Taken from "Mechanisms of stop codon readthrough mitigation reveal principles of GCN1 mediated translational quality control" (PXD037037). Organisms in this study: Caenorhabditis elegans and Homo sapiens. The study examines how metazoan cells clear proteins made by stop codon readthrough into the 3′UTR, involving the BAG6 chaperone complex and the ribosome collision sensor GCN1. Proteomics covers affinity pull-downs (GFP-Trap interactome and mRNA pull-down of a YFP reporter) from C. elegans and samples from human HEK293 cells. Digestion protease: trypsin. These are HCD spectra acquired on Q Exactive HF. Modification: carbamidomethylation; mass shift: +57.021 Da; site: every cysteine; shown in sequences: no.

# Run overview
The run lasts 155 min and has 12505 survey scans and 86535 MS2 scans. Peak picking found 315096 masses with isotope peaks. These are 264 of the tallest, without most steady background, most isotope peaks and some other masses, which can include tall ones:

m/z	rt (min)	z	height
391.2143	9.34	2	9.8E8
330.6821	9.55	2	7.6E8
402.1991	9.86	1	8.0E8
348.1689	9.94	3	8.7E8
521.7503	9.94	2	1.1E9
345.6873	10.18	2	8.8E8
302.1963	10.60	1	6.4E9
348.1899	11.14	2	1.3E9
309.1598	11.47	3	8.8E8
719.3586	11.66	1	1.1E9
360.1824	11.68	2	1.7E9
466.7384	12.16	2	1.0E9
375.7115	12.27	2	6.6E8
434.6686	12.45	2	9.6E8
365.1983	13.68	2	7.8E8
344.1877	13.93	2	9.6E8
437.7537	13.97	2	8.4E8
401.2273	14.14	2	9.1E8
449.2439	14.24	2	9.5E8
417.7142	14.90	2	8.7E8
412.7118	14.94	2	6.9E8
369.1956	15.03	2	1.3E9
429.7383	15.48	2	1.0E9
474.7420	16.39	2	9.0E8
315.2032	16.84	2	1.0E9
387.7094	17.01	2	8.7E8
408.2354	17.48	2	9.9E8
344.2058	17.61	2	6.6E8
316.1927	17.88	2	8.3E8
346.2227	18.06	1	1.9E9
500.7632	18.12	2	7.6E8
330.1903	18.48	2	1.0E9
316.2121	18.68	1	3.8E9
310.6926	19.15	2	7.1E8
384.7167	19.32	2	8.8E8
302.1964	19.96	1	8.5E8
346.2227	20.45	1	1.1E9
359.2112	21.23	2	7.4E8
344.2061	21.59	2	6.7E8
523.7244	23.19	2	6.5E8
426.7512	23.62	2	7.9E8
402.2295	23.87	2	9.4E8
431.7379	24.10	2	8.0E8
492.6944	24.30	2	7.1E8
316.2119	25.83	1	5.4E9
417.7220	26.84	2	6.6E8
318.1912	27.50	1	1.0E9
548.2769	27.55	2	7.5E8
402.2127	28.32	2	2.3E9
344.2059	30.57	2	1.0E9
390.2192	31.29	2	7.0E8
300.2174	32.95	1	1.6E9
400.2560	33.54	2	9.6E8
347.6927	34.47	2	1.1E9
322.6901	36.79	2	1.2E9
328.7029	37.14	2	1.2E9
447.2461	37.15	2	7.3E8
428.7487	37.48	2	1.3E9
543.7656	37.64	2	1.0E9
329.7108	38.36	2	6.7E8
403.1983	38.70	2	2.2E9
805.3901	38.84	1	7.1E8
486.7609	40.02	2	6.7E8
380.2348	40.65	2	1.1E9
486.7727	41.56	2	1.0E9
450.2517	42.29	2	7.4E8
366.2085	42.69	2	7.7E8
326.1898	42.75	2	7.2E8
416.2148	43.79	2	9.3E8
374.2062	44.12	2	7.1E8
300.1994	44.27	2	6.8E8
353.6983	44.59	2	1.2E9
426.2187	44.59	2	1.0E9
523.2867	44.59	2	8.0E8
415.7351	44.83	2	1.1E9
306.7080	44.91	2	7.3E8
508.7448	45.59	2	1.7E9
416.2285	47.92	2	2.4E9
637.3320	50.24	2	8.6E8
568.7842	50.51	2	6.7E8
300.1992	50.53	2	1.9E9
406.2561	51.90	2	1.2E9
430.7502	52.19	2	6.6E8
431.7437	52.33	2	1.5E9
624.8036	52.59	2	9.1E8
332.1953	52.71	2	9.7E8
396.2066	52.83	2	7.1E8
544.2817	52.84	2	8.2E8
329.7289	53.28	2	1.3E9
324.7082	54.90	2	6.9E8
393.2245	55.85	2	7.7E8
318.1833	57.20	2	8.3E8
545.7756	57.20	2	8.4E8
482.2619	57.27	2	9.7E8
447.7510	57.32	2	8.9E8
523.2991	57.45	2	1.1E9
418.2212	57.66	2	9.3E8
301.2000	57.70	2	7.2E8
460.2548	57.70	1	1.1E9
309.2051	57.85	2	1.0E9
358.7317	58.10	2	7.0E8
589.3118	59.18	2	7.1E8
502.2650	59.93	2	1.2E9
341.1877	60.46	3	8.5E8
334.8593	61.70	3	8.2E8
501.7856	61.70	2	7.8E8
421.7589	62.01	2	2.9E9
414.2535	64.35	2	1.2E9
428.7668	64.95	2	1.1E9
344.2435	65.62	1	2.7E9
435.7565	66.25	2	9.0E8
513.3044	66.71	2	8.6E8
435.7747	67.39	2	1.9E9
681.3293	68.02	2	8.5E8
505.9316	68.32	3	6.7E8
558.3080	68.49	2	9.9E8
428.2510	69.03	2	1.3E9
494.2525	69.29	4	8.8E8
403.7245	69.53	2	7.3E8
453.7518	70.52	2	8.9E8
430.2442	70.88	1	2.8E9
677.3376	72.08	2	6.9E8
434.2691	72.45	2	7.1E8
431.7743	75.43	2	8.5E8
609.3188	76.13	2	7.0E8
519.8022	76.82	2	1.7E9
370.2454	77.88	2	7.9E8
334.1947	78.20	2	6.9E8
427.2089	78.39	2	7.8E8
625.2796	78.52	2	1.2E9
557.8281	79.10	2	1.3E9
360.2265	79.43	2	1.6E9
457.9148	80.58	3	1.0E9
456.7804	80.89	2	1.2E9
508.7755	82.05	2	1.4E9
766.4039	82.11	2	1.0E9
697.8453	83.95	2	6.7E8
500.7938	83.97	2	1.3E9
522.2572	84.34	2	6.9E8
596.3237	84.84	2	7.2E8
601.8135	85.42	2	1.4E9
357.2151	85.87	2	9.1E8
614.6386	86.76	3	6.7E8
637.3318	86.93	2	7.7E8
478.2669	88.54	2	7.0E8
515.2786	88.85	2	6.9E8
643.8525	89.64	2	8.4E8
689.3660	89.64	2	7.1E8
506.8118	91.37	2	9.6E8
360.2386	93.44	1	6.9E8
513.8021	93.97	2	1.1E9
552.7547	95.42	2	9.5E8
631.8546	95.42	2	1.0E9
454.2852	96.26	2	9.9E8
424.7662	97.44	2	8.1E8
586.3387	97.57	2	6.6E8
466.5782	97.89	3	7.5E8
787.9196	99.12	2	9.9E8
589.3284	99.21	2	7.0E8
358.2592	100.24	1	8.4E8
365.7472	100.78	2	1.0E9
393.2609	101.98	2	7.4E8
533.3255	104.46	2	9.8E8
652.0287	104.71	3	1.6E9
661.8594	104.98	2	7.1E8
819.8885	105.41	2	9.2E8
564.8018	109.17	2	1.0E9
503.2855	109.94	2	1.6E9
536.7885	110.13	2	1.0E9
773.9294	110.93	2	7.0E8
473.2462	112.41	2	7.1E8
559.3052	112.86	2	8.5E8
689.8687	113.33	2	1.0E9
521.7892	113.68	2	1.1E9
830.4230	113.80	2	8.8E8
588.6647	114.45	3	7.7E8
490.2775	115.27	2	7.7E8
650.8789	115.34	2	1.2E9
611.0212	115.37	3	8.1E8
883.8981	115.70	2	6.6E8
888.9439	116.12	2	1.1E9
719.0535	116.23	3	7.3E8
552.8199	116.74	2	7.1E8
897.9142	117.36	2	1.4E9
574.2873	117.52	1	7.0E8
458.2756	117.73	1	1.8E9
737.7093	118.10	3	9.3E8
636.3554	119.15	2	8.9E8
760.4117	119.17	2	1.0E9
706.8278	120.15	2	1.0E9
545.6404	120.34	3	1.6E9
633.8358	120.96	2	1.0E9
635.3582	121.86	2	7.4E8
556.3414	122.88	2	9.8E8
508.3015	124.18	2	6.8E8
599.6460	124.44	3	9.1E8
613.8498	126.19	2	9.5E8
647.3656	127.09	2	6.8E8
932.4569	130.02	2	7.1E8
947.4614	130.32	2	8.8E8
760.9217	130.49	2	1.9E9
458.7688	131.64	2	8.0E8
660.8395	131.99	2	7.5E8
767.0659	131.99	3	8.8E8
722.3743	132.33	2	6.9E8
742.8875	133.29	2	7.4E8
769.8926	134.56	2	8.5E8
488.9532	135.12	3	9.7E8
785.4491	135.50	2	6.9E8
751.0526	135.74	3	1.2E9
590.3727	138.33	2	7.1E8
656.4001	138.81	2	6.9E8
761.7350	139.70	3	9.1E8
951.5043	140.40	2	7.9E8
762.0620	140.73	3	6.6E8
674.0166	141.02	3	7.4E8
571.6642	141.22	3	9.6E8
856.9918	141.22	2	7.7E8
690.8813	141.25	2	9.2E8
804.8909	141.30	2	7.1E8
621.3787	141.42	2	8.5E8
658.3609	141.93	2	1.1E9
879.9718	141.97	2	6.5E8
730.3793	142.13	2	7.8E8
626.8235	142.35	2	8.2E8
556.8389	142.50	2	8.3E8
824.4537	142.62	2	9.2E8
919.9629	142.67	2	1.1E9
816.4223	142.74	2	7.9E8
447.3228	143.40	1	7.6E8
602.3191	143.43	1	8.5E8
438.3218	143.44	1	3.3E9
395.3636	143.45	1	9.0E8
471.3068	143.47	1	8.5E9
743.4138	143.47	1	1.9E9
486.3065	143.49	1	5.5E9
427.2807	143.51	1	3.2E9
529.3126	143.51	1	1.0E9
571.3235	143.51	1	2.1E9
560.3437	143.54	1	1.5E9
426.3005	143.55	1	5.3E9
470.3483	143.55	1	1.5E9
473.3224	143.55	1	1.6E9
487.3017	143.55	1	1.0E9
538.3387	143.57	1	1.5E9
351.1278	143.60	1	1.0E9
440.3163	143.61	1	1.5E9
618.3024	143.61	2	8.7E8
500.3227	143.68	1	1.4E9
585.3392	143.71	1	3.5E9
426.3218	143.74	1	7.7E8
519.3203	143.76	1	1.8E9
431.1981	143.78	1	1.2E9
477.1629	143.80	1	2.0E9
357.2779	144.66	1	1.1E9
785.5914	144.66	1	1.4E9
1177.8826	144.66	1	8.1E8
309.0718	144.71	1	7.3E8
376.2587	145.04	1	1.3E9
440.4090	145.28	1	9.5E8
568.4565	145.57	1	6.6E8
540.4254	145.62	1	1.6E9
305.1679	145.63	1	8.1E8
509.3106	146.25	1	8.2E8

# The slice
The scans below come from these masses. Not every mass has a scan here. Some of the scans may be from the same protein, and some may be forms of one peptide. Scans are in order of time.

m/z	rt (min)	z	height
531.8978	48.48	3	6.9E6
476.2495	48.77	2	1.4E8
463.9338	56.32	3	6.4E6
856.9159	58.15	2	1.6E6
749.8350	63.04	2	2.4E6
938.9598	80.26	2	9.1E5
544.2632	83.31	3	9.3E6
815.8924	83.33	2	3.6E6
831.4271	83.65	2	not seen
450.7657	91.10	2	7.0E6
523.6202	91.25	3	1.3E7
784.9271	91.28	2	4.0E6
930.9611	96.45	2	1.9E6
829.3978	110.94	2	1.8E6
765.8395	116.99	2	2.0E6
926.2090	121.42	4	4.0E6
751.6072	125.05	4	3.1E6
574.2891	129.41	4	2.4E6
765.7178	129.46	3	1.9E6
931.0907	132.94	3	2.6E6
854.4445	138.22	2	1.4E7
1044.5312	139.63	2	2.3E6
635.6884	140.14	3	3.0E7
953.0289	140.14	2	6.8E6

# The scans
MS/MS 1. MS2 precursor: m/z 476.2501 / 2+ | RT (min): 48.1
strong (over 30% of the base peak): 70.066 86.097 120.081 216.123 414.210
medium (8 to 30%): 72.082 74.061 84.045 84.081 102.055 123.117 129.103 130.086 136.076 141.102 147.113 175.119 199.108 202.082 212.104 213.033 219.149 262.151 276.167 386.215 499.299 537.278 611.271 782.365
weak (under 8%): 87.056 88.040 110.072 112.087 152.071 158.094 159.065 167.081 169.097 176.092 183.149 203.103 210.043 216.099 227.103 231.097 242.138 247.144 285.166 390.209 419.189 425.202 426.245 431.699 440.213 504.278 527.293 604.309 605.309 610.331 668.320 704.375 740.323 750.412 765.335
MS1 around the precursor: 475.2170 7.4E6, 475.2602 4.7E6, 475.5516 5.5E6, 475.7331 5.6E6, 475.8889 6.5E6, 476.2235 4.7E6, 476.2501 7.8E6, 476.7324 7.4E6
Best hit: SNFVVETR
Estimated confidence: good
Matched peaks:
72.082	immonium V
74.061	immonium T
84.045	immonium E-H2O
87.056	immonium N
102.055	immonium E
112.087	immonium R-NH3
120.081	immonium F
158.094	y1-NH3
175.119	y1
202.082	b2
276.167	y2
504.278	y4
750.412	y6
Further peaks fit a co-eluting peptide: APNMFNTR, charge 2, m/z 475.73; its peaks: b2 169.097, y3 390.209, y4 537.278, y5 668.320, y6 782.365

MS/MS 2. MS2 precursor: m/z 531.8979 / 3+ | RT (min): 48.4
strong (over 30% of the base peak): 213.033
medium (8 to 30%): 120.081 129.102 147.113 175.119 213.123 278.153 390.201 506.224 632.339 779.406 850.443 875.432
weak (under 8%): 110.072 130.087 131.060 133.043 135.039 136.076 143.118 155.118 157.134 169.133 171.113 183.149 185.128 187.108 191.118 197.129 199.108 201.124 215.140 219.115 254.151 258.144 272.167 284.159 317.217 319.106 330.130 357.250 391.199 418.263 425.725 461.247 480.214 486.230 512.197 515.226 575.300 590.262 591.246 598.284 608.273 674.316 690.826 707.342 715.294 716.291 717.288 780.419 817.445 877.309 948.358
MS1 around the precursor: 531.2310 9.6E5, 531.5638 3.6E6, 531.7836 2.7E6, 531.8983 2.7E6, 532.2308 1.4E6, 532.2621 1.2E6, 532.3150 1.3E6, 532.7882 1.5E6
Best hit: none found

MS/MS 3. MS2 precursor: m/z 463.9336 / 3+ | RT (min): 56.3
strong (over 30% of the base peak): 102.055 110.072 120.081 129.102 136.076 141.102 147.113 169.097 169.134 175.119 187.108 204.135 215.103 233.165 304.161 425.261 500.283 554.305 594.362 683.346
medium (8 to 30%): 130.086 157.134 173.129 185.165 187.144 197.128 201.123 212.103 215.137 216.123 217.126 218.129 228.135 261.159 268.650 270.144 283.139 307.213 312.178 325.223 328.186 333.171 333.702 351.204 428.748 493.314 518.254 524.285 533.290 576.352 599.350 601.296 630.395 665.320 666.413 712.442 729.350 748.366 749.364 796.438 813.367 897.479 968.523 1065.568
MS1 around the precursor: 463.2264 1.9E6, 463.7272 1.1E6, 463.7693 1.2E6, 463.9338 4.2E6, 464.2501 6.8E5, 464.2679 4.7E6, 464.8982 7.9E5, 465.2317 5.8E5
Best hit: KPVPATLEELHR
Estimated confidence: firm
Matched peaks:
102.055	immonium E
110.072	immonium H
175.119	y1
268.650	y4-H2O(2+)
270.144	internal PAT
307.213	b3-H2O
312.178	y2
325.223	b3
333.171	y5-H2O(2+)
425.261	y3
493.314	b5
524.285	y9-H2O(2+)
533.290	y9(2+)
554.305	y4
576.352	b6-H2O
594.362	b6
683.346	y5
796.438	y6
897.479	y7
968.523	y8
1065.568	y9

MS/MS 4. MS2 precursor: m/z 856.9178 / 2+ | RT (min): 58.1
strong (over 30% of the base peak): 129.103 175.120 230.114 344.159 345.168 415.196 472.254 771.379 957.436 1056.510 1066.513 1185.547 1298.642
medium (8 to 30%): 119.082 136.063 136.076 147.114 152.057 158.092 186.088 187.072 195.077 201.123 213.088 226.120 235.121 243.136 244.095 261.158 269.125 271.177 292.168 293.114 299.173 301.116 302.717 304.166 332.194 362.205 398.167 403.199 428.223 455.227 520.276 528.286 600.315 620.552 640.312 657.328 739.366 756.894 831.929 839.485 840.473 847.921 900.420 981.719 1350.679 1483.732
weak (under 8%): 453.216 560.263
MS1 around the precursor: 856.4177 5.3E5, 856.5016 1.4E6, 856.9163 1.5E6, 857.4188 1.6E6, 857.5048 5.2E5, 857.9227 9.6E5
Best hit: TQNALEVGENGGAPAER
Estimated confidence: firm
Matched peaks:
158.092	y1-NH3
175.120	y1
186.088	internal NA
187.072	internal GE
213.088	b2-NH3
226.120	internal GAP
230.114	b2
243.136	internal LE
244.095	internal EN
299.173	internal NAL
301.116	internal GEN
304.166	y2
344.159	b3
398.167	b4-NH3
415.196	b4
455.227	y4-NH3
472.254	y4
528.286	b5
600.315	y6
640.312	y7-NH3
657.328	b6
739.366	b7-NH3
771.379	y8
847.921	p-H2O(2+)
900.420	y9
957.436	y10
1056.510	b10
1185.547	y12
1298.642	y13
1483.732	y15

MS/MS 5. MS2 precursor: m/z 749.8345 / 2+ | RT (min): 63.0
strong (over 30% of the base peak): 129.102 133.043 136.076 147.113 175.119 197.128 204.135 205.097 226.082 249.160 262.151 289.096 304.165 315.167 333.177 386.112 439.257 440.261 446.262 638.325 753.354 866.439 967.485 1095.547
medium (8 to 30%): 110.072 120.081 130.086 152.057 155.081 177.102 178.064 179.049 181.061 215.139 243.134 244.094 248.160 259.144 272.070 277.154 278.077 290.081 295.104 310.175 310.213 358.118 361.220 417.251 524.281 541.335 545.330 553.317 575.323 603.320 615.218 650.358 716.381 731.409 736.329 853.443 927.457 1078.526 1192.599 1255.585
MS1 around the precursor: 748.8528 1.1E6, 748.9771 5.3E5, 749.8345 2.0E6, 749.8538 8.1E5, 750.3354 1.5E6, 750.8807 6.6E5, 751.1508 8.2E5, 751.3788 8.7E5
Best hit: ENCQTLDNYVSR
Estimated confidence: firm
Matched peaks:
133.043	immonium C(cam)
136.076	immonium Y
175.119	y1
226.082	b2-H2O
244.094	b2
262.151	y2
361.220	y3
386.112	b3-H2O
524.281	y4
615.218	b5-H2O
638.325	y5
736.329	y6-NH3
753.354	y6
866.439	y7
967.485	y8
1078.526	y9-NH3
1095.547	y9
1255.585	y10

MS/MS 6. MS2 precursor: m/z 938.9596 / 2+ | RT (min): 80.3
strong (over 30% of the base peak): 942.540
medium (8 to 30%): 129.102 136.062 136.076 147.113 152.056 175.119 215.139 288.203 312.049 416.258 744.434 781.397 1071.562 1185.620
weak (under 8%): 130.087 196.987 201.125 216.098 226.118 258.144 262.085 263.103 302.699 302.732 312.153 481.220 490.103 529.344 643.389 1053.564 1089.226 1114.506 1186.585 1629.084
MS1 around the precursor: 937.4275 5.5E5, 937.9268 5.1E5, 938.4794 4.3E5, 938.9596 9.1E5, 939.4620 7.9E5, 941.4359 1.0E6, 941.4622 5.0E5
Best hit: ELSTNM(ox)NEPTTNIQIR
Estimated confidence: firm
Matched peaks:
175.119	y1
201.125	internal LS
215.139	a2
216.098	internal TN
262.085	internal NM(ox)
288.203	y2
312.153	b3-H2O
416.258	y3
529.344	y4
643.389	y5
744.434	y6
942.540	y8
1053.564	y9-H2O
1071.562	y9
1185.620	y10

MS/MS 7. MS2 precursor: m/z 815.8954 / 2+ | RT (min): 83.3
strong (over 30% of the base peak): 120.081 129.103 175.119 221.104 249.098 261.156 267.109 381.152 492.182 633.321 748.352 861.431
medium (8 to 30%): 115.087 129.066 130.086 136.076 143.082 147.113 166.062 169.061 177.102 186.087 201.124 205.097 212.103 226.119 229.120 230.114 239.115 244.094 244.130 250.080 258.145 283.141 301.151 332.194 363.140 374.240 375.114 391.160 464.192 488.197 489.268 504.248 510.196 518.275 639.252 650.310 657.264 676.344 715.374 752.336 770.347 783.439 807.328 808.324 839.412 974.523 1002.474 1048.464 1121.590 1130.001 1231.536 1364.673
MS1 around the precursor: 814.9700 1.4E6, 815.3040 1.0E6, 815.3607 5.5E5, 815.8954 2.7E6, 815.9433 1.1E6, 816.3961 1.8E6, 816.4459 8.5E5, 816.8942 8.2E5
Best hit: EHNEFIIDGSDINK
Estimated confidence: good
Matched peaks:
120.081	immonium F
129.103	y1-H2O
130.086	y1-NH3
147.113	y1
201.124	internal ID-CO
229.120	internal ID
239.115	a2
244.094	internal NE
244.130	y2-NH3
249.098	b2-H2O
261.156	y2
267.109	b2
363.140	b3-H2O
374.240	y3
375.114	internal DGSD
381.152	b3
391.160	internal NEF
489.268	y4
492.182	b4-H2O
504.248	internal NEFI
510.196	b4
633.321	y6
639.252	b5-H2O
657.264	b5
748.352	y7
752.336	b6-H2O
770.347	b6
861.431	y8
974.523	y9
1121.590	y10
1364.673	y12

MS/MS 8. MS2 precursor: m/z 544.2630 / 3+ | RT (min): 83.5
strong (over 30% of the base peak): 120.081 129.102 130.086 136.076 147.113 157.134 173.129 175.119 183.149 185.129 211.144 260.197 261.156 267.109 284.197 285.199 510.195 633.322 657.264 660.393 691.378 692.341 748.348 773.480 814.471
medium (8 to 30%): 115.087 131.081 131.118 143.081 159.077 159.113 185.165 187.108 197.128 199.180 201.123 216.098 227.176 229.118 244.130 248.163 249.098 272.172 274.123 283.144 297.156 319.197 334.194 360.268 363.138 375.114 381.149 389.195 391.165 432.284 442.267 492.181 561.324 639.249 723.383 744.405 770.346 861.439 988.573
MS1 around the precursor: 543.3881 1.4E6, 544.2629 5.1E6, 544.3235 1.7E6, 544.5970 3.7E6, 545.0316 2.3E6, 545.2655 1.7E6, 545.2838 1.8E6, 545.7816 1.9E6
Same neutral mass as scan 7, in a different charge state and at about the same time. The peaks in common include that scan's b4, b5, b6, y1, y2, y6, y7 and y8.
Best hit: EHNEFIIDGSDINK
Estimated confidence: firm
Matched peaks:
120.081	immonium F
129.102	y1-H2O
130.086	y1-NH3
131.081	y2(2+)
147.113	y1
244.130	y2-NH3
249.098	b2-H2O
261.156	y2
267.109	b2
363.138	b3-H2O
375.114	internal DGSD
381.149	b3
492.181	b4-H2O
510.195	b4
633.322	y6
639.249	b5-H2O
657.264	b5
748.348	y7
770.346	b6
861.439	y8
Further peaks fit a co-eluting peptide: VSQLVELATK, charge 2, m/z 544.32; its peaks: b2 187.108, y2 248.163, y3 319.197, y4 432.284, y5 561.324, y6 660.393, y7 773.480, y9 988.573

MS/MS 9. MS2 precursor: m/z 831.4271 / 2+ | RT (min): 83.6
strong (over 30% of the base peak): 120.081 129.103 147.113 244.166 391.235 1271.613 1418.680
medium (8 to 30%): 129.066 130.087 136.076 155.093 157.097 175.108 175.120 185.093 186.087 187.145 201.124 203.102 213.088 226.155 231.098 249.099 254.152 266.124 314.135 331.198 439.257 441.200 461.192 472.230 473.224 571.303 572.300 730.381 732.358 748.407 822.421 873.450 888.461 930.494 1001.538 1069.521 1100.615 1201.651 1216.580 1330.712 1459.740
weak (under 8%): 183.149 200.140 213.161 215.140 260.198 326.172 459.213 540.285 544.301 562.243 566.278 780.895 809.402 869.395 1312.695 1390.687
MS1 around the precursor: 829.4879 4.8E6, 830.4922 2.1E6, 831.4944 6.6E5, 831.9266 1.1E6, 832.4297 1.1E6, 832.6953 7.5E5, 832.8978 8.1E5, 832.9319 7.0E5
Best hit: TTEETVIRPEDFPK
Estimated confidence: firm
Matched peaks:
120.081	immonium F
129.103	y1-H2O
130.087	y1-NH3
147.113	y1
175.108	a2
185.093	b2-H2O
201.124	internal TV
203.102	b2
213.088	internal TE-H2O
213.161	internal VI
226.155	y2-H2O
231.098	internal TE
244.166	y2
314.135	b3-H2O
391.235	y3
459.213	internal EETV
461.192	b4
562.243	b5
730.381	y12(2+)
732.358	y6
780.895	y13(2+)
822.421	p-H2O(2+)
888.461	y7
930.494	b8
1001.538	y8
1100.615	y9
1201.651	y10
1271.613	b11
1312.695	y11-H2O
1330.712	y11
1390.687	a12
1418.680	b12
1459.740	y12

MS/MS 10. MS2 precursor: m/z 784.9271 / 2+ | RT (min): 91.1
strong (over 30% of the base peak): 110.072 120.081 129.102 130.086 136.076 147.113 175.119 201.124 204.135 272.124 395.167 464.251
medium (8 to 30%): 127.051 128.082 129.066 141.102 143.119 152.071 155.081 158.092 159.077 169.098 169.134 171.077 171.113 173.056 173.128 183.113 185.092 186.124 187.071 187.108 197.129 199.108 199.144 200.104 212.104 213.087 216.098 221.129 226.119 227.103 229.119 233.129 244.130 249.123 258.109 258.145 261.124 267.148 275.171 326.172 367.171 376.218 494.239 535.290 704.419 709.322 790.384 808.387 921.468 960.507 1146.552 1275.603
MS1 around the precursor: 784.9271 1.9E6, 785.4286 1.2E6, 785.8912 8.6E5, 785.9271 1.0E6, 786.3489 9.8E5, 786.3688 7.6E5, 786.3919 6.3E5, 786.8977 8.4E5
Best hit: ADAHVQSVLLAPYGK
Estimated confidence: firm
Matched peaks:
110.072	immonium H
129.102	y1-H2O
130.086	y1-NH3
136.076	immonium Y
147.113	y1
159.077	a2
186.124	y2-H2O
187.071	b2
187.108	y2-NH3
204.135	y2
258.109	b3
367.171	a4
395.167	b4
464.251	y4
494.239	b5
535.290	y5
709.322	b7
790.384	b8-H2O
808.387	b8
921.468	b9

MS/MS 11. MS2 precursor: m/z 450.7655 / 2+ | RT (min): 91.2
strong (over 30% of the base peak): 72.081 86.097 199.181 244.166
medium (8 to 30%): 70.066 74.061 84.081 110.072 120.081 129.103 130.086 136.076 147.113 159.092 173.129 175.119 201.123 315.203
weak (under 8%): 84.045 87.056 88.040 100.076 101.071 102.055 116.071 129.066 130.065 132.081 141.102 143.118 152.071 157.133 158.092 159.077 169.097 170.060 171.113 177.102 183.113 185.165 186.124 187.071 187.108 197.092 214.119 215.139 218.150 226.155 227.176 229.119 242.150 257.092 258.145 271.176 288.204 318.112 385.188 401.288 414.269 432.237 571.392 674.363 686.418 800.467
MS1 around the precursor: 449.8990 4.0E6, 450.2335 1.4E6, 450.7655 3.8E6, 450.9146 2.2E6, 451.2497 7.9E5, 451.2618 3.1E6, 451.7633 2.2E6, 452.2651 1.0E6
Best hit: LIEMGIPK
Estimated confidence: good
Matched peaks:
70.066	immonium P
84.045	immonium E-H2O
84.081	immonium K-NH3
86.097	immonium L/I
102.055	immonium E
129.103	y1-H2O
130.086	y1-NH3
147.113	y1
199.181	a2
226.155	y2-H2O
227.176	b2
244.166	y2
318.112	internal EMG
414.269	y4

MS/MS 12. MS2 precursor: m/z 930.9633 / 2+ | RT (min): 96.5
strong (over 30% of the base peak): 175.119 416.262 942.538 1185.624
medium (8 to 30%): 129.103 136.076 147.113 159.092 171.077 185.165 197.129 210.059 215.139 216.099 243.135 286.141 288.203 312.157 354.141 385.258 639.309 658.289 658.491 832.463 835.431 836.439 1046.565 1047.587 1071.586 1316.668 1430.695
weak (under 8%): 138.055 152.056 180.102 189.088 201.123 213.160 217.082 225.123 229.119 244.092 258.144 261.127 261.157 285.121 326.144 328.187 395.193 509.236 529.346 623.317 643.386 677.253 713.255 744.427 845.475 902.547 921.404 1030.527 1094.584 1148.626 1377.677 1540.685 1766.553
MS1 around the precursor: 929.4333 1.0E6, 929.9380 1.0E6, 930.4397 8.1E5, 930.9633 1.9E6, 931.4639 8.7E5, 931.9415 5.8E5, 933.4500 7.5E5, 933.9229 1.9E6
Compared with scan 6, this peptide measures about 15.99 Da lighter. Shared peaks include that scan's y2, y3, y4, y5, y6, y8, y9 and y10.
Best hit: ELSTNMNEPTTNIQIR
Estimated confidence: firm
Matched peaks:
171.077	internal ST-H2O
175.119	y1
189.088	internal ST
201.123	internal LS
215.139	a2
216.099	internal TN
225.123	b2-H2O
243.135	b2
244.092	internal NE
288.203	y2
312.157	b3-H2O
416.262	y3
529.346	y4
643.386	y5
658.289	b6-H2O
744.427	y6
845.475	y7
942.538	y8
1071.586	y9
1185.624	y10
1316.668	y11
1430.695	y12

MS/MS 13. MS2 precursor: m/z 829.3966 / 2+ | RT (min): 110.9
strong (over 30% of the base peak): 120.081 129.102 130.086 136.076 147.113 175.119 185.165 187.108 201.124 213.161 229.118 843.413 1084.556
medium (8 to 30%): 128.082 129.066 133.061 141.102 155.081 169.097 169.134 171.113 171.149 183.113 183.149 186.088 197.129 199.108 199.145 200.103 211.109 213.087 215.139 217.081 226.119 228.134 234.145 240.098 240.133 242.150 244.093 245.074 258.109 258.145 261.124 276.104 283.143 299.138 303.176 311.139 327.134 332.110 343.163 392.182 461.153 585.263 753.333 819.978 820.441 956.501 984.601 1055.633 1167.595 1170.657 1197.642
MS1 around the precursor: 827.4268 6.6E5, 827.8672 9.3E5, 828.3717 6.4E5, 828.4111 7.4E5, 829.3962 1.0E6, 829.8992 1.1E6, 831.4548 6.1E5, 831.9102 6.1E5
Best hit: TDDEIGALPAGWEQR
Estimated confidence: firm
Matched peaks:
175.119	y1
217.081	b2
226.119	internal PAG
242.150	internal IGA
303.176	y2
332.110	b3
461.153	b4
843.413	y7
956.501	y8
1084.556	y10
1197.642	y11

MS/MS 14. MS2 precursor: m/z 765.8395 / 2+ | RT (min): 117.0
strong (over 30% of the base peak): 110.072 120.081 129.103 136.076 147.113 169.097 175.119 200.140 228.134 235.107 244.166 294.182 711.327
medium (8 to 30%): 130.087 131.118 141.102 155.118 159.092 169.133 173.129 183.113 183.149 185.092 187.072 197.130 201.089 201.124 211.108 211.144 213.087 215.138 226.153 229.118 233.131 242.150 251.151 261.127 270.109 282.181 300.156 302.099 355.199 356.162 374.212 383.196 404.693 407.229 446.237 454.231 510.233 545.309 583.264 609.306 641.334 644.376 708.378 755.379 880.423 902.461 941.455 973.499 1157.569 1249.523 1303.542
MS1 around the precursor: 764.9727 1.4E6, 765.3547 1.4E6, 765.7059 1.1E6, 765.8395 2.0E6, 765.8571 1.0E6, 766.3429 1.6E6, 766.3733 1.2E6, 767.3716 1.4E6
Best hit: NLDSCWNSFYPK
Estimated confidence: firm
Matched peaks:
120.081	immonium F
129.103	y1-H2O
130.087	y1-NH3
136.076	immonium Y
147.113	y1
159.092	immonium W
200.140	a2
211.108	b2-NH3
226.153	y2-H2O
228.134	b2
244.166	y2
407.229	y3
641.334	y5
755.379	y6
941.455	y7
1303.542	y10

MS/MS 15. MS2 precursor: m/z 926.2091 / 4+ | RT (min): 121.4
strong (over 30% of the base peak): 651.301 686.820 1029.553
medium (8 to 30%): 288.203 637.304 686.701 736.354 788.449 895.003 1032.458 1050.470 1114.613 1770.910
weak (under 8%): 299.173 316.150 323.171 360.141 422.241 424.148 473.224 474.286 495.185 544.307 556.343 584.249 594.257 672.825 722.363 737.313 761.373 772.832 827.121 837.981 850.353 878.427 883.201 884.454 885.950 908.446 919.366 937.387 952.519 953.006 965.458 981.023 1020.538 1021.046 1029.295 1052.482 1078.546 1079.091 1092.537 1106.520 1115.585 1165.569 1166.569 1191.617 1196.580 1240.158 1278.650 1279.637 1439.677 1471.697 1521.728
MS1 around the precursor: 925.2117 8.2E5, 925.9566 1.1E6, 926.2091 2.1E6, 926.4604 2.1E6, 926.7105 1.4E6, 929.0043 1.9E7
Best hit: no reliable match

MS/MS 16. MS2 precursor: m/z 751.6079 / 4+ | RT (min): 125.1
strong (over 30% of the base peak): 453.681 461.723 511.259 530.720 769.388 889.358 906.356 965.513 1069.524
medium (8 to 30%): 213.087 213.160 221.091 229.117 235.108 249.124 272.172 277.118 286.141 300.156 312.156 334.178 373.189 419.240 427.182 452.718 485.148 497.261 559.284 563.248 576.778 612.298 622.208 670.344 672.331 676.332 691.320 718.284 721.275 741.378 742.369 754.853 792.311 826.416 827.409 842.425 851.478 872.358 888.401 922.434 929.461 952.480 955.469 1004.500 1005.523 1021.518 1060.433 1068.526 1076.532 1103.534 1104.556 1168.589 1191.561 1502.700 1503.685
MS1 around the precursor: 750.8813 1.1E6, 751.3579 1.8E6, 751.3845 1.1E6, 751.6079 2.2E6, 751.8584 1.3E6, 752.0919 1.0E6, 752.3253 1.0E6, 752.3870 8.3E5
Best hit: RVPHTSEDVMAFEPDVDFSTAGGHFPR selected as M+2
Estimated confidence: firm
Matched peaks:
272.172	y2
312.156	internal PDV
419.240	y3
427.182	internal PDVD
452.718	b8-H2O(2+)
461.723	b8(2+)
511.259	b9(2+)
576.778	b10(2+)
612.298	b11(2+)
670.344	y6
741.378	y7
842.425	y8
922.434	b8
929.461	y9
1021.518	b9
1076.532	y10
1191.561	y11
1502.700	y14

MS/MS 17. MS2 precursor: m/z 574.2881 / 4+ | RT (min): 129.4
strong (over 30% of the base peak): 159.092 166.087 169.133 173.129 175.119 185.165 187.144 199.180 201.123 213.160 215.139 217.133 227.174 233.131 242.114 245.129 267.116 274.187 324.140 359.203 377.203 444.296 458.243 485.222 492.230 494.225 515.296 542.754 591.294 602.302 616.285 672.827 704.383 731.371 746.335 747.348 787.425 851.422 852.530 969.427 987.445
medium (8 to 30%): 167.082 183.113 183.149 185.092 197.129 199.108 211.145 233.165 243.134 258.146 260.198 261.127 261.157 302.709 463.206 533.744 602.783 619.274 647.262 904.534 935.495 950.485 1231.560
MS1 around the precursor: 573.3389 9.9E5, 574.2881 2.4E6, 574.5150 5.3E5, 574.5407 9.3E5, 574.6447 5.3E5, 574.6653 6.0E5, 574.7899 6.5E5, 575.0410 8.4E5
Best hit: WHGEHVPGSPFLVM(ox)IVDTEK
Estimated confidence: firm
Matched peaks:
159.092	immonium W
242.114	internal PGS
258.146	y2-H2O
377.203	y3
485.222	b9-H2O(2+)
492.230	y4
494.225	b9(2+)
533.744	b10-H2O(2+)
542.754	b10(2+)
591.294	y5
616.285	b11(2+)
619.274	a5
647.262	b5
672.827	b12(2+)
704.383	y6
746.335	b6
851.422	y7
950.485	y8
969.427	b9-H2O
987.445	b9
1231.560	b11

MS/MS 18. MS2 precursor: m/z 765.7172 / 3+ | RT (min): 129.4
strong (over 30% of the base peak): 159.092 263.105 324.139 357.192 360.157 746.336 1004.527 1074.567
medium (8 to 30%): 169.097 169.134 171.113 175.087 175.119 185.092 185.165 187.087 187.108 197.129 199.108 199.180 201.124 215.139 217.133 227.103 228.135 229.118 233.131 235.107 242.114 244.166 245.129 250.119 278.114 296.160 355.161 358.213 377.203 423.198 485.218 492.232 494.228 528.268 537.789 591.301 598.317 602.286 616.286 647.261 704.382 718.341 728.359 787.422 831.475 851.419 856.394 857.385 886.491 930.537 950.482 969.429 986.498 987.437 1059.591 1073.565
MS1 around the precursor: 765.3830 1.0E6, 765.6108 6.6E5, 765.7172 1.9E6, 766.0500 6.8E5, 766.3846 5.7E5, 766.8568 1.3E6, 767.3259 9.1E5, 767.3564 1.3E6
Best hit: WHGEHVPGSPFLVM(ox)IVDTEK selected as M+1
Estimated confidence: firm
Matched peaks:
159.092	immonium W
242.114	internal PGS
324.139	b2
358.213	internal PFL
377.203	y3
423.198	internal GEHV
485.218	b9-H2O(2+)
492.232	y4
494.228	b9(2+)
591.301	y5
616.286	b11(2+)
647.261	b5
704.382	y6
718.341	a6
746.336	b6
787.422	y7-CH4SO
851.419	y7
886.491	y8-CH4SO
950.482	y8
969.429	b9-H2O
987.437	b9

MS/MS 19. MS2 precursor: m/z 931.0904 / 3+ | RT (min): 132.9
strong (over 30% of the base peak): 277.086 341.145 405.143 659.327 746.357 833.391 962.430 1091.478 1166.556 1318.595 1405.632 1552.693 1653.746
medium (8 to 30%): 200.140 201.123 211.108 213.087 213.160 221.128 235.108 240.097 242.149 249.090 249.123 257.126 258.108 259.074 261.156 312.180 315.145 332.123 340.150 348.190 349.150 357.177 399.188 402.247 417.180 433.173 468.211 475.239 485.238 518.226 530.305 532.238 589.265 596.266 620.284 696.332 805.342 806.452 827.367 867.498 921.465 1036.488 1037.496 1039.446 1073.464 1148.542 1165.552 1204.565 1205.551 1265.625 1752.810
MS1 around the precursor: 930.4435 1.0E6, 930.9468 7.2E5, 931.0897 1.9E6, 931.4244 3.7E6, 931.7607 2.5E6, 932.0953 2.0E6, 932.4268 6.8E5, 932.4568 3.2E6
Best hit: M(ox)EQLATDSFVTFSNIEESSPSYHR
Estimated confidence: firm
Matched peaks:
201.123	internal VT
213.087	b2-CH4SO
221.128	internal TF-CO
235.108	internal SF
240.097	internal EQ-H2O
242.149	internal QL
249.090	a2
249.123	internal TF
258.108	internal EQ
259.074	b2-H2O
277.086	b2
312.180	y2
341.145	b3-CH4SO
348.190	internal FVT
349.150	internal FSN
357.177	internal NIE
405.143	b3
475.239	y3
518.226	b4
589.265	b5
659.327	y5
746.357	y6
805.342	b7
827.367	y14(2+)
833.391	y7
962.430	y8
1039.446	b9
1073.464	y9-H2O
1091.478	y9
1204.565	y10
1318.595	y11
1405.632	y12
1552.693	y13
1653.746	y14
1752.810	y15

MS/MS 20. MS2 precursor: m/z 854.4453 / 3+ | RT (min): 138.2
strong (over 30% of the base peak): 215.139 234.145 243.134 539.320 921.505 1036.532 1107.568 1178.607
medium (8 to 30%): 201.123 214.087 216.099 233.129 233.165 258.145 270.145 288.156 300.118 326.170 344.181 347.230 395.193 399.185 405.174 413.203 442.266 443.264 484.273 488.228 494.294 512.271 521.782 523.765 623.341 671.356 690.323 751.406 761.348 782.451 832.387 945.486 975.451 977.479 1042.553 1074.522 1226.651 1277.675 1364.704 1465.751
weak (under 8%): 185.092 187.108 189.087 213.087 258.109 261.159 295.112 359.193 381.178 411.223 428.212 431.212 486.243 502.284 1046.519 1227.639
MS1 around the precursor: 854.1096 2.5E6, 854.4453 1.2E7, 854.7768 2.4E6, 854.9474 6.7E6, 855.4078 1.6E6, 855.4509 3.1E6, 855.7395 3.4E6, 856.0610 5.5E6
Best hit: FLPPPGHFGPMGVPSPYGSVPPPTK selected as M+1
Estimated confidence: fair
Matched peaks:
233.165	a2
261.159	b2
442.266	y4
521.782	y10(2+)
539.320	y5
782.451	y8
1042.553	y10
1226.651	y12
1364.704	y14-H2O

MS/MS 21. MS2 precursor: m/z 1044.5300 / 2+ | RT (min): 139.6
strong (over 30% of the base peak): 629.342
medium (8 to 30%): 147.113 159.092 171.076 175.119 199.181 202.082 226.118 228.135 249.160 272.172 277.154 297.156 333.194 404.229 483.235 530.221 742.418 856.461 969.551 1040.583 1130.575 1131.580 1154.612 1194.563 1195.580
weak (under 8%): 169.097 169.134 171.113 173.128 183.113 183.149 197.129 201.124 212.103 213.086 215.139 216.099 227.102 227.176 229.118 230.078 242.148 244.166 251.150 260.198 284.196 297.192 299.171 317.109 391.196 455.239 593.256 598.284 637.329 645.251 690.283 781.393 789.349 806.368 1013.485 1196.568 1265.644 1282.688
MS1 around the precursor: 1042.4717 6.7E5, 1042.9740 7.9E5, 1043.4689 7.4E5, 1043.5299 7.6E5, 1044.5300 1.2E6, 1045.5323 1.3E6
Best hit: YLNSDNVQNALNIPQAWK
Estimated confidence: firm
Matched peaks:
147.113	y1
159.092	immonium W
202.082	internal NS
226.118	internal PQ
228.135	internal LN
230.078	internal DN
249.160	a2
277.154	b2
297.156	internal PQA
299.171	internal NAL
317.109	internal NSD
333.194	y2
391.196	b3
404.229	y3
483.235	internal PQAW
593.256	b5
629.342	y5
690.283	b6-NH3
742.418	y6
789.349	b7-NH3
806.368	b7
856.461	y7
969.551	y8
1040.583	y9
1265.644	y11-NH3
1282.688	y11

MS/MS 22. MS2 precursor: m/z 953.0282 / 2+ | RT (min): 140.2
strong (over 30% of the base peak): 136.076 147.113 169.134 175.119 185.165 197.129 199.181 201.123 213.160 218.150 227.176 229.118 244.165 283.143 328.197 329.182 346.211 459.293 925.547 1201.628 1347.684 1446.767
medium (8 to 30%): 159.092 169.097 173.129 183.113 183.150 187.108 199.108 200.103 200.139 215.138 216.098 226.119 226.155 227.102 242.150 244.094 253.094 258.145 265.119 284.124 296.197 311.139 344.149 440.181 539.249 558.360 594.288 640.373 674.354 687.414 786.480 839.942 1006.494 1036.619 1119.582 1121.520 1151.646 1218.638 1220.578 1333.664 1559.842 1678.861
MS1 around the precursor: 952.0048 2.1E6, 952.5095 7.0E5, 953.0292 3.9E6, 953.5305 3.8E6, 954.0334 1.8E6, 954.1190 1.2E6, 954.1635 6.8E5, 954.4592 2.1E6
Best hit: IIADNNLDHIVEVIQAK
Estimated confidence: firm
Matched peaks:
147.113	y1
185.165	internal IV-CO
199.181	a2
200.103	internal QA
200.139	y2-H2O
201.123	y2-NH3
213.160	internal IV
218.150	y2
227.176	b2
229.118	internal LD
242.150	internal IQ
253.094	internal DH
328.197	y3-H2O
329.182	y3-NH3
346.211	y3
459.293	y4
558.360	y5
674.354	b12(2+)
687.414	y6
786.480	y7
839.942	y15(2+)
1006.494	b9
1036.619	y9
1119.582	b10
1151.646	y10
1201.628	b11-NH3
1218.638	b11
1347.684	b12
1446.767	b13
1559.842	b14
1678.861	y15

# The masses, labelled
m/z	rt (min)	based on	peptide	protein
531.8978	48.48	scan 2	unknown	-
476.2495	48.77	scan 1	SNFVVETR	fln-2
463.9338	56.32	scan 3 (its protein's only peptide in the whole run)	KPVPATLEELHR	sfxn-2 (rests on one peptide)
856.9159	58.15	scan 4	TQNALEVGENGGAPAER	ddx-27
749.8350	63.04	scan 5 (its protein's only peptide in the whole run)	ENCQTLDNYVSR	memb-1 (rests on one peptide)
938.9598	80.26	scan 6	ELSTNM(ox)NEPTTNIQIR	ubxn-2
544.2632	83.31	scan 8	EHNEFIIDGSDINK	fln-2
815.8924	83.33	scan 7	EHNEFIIDGSDINK	fln-2
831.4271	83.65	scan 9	TTEETVIRPEDFPK	ced-4
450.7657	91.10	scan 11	LIEMGIPK	Acetyl-coenzyme A transporter 1 (Q22816)
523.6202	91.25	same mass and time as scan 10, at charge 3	ADAHVQSVLLAPYGK	aph-2
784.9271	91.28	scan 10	ADAHVQSVLLAPYGK	aph-2
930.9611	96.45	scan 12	ELSTNMNEPTTNIQIR	ubxn-2
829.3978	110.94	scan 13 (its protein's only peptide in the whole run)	TDDEIGALPAGWEQR	E3 ubiquitin-protein ligase (A0A061ACQ8) (rests on one peptide)
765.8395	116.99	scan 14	NLDSCWNSFYPK	aph-2
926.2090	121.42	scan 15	unknown	-
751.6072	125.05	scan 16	RVPHTSEDVMAFEPDVDFSTAGGHFPR selected as M+2	Acetyl-coenzyme A transporter 1 (Q22816)
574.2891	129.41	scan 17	WHGEHVPGSPFLVM(ox)IVDTEK	fln-2
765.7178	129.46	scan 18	WHGEHVPGSPFLVM(ox)IVDTEK selected as M+1	fln-2
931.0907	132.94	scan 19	M(ox)EQLATDSFVTFSNIEESSPSYHR	efr-3
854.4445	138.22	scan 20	FLPPPGHFGPMGVPSPYGSVPPPTK selected as M+1 (uncertain)	fln-2, if the peptide is right
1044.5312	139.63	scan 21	YLNSDNVQNALNIPQAWK	ctsa-3.1
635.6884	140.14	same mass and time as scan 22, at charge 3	IIADNNLDHIVEVIQAK	prmt-1
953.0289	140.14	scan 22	IIADNNLDHIVEVIQAK	prmt-1

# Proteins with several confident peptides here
- Scans 1, 7, 8, 17 and 18: 3 peptides of Calponin-homology (CH) domain-containing protein (fln-2, A0A4V0IK09). These scans cover residues 2918-2931, 3111-3118 and 3168-3187 of its 3257 residues. Scan 20 may belong here too.
- Scans 10 and 14: 2 peptides of Nicastrin (aph-2, Q23316). These scans cover residues 69-80 and 452-466 of its 723 residues.
- Scans 11 and 16: 2 peptides of Acetyl-coenzyme A transporter 1 (CELE_T26C5.3, Q22816). These scans cover residues 28-54 and 385-392 of its 607 residues.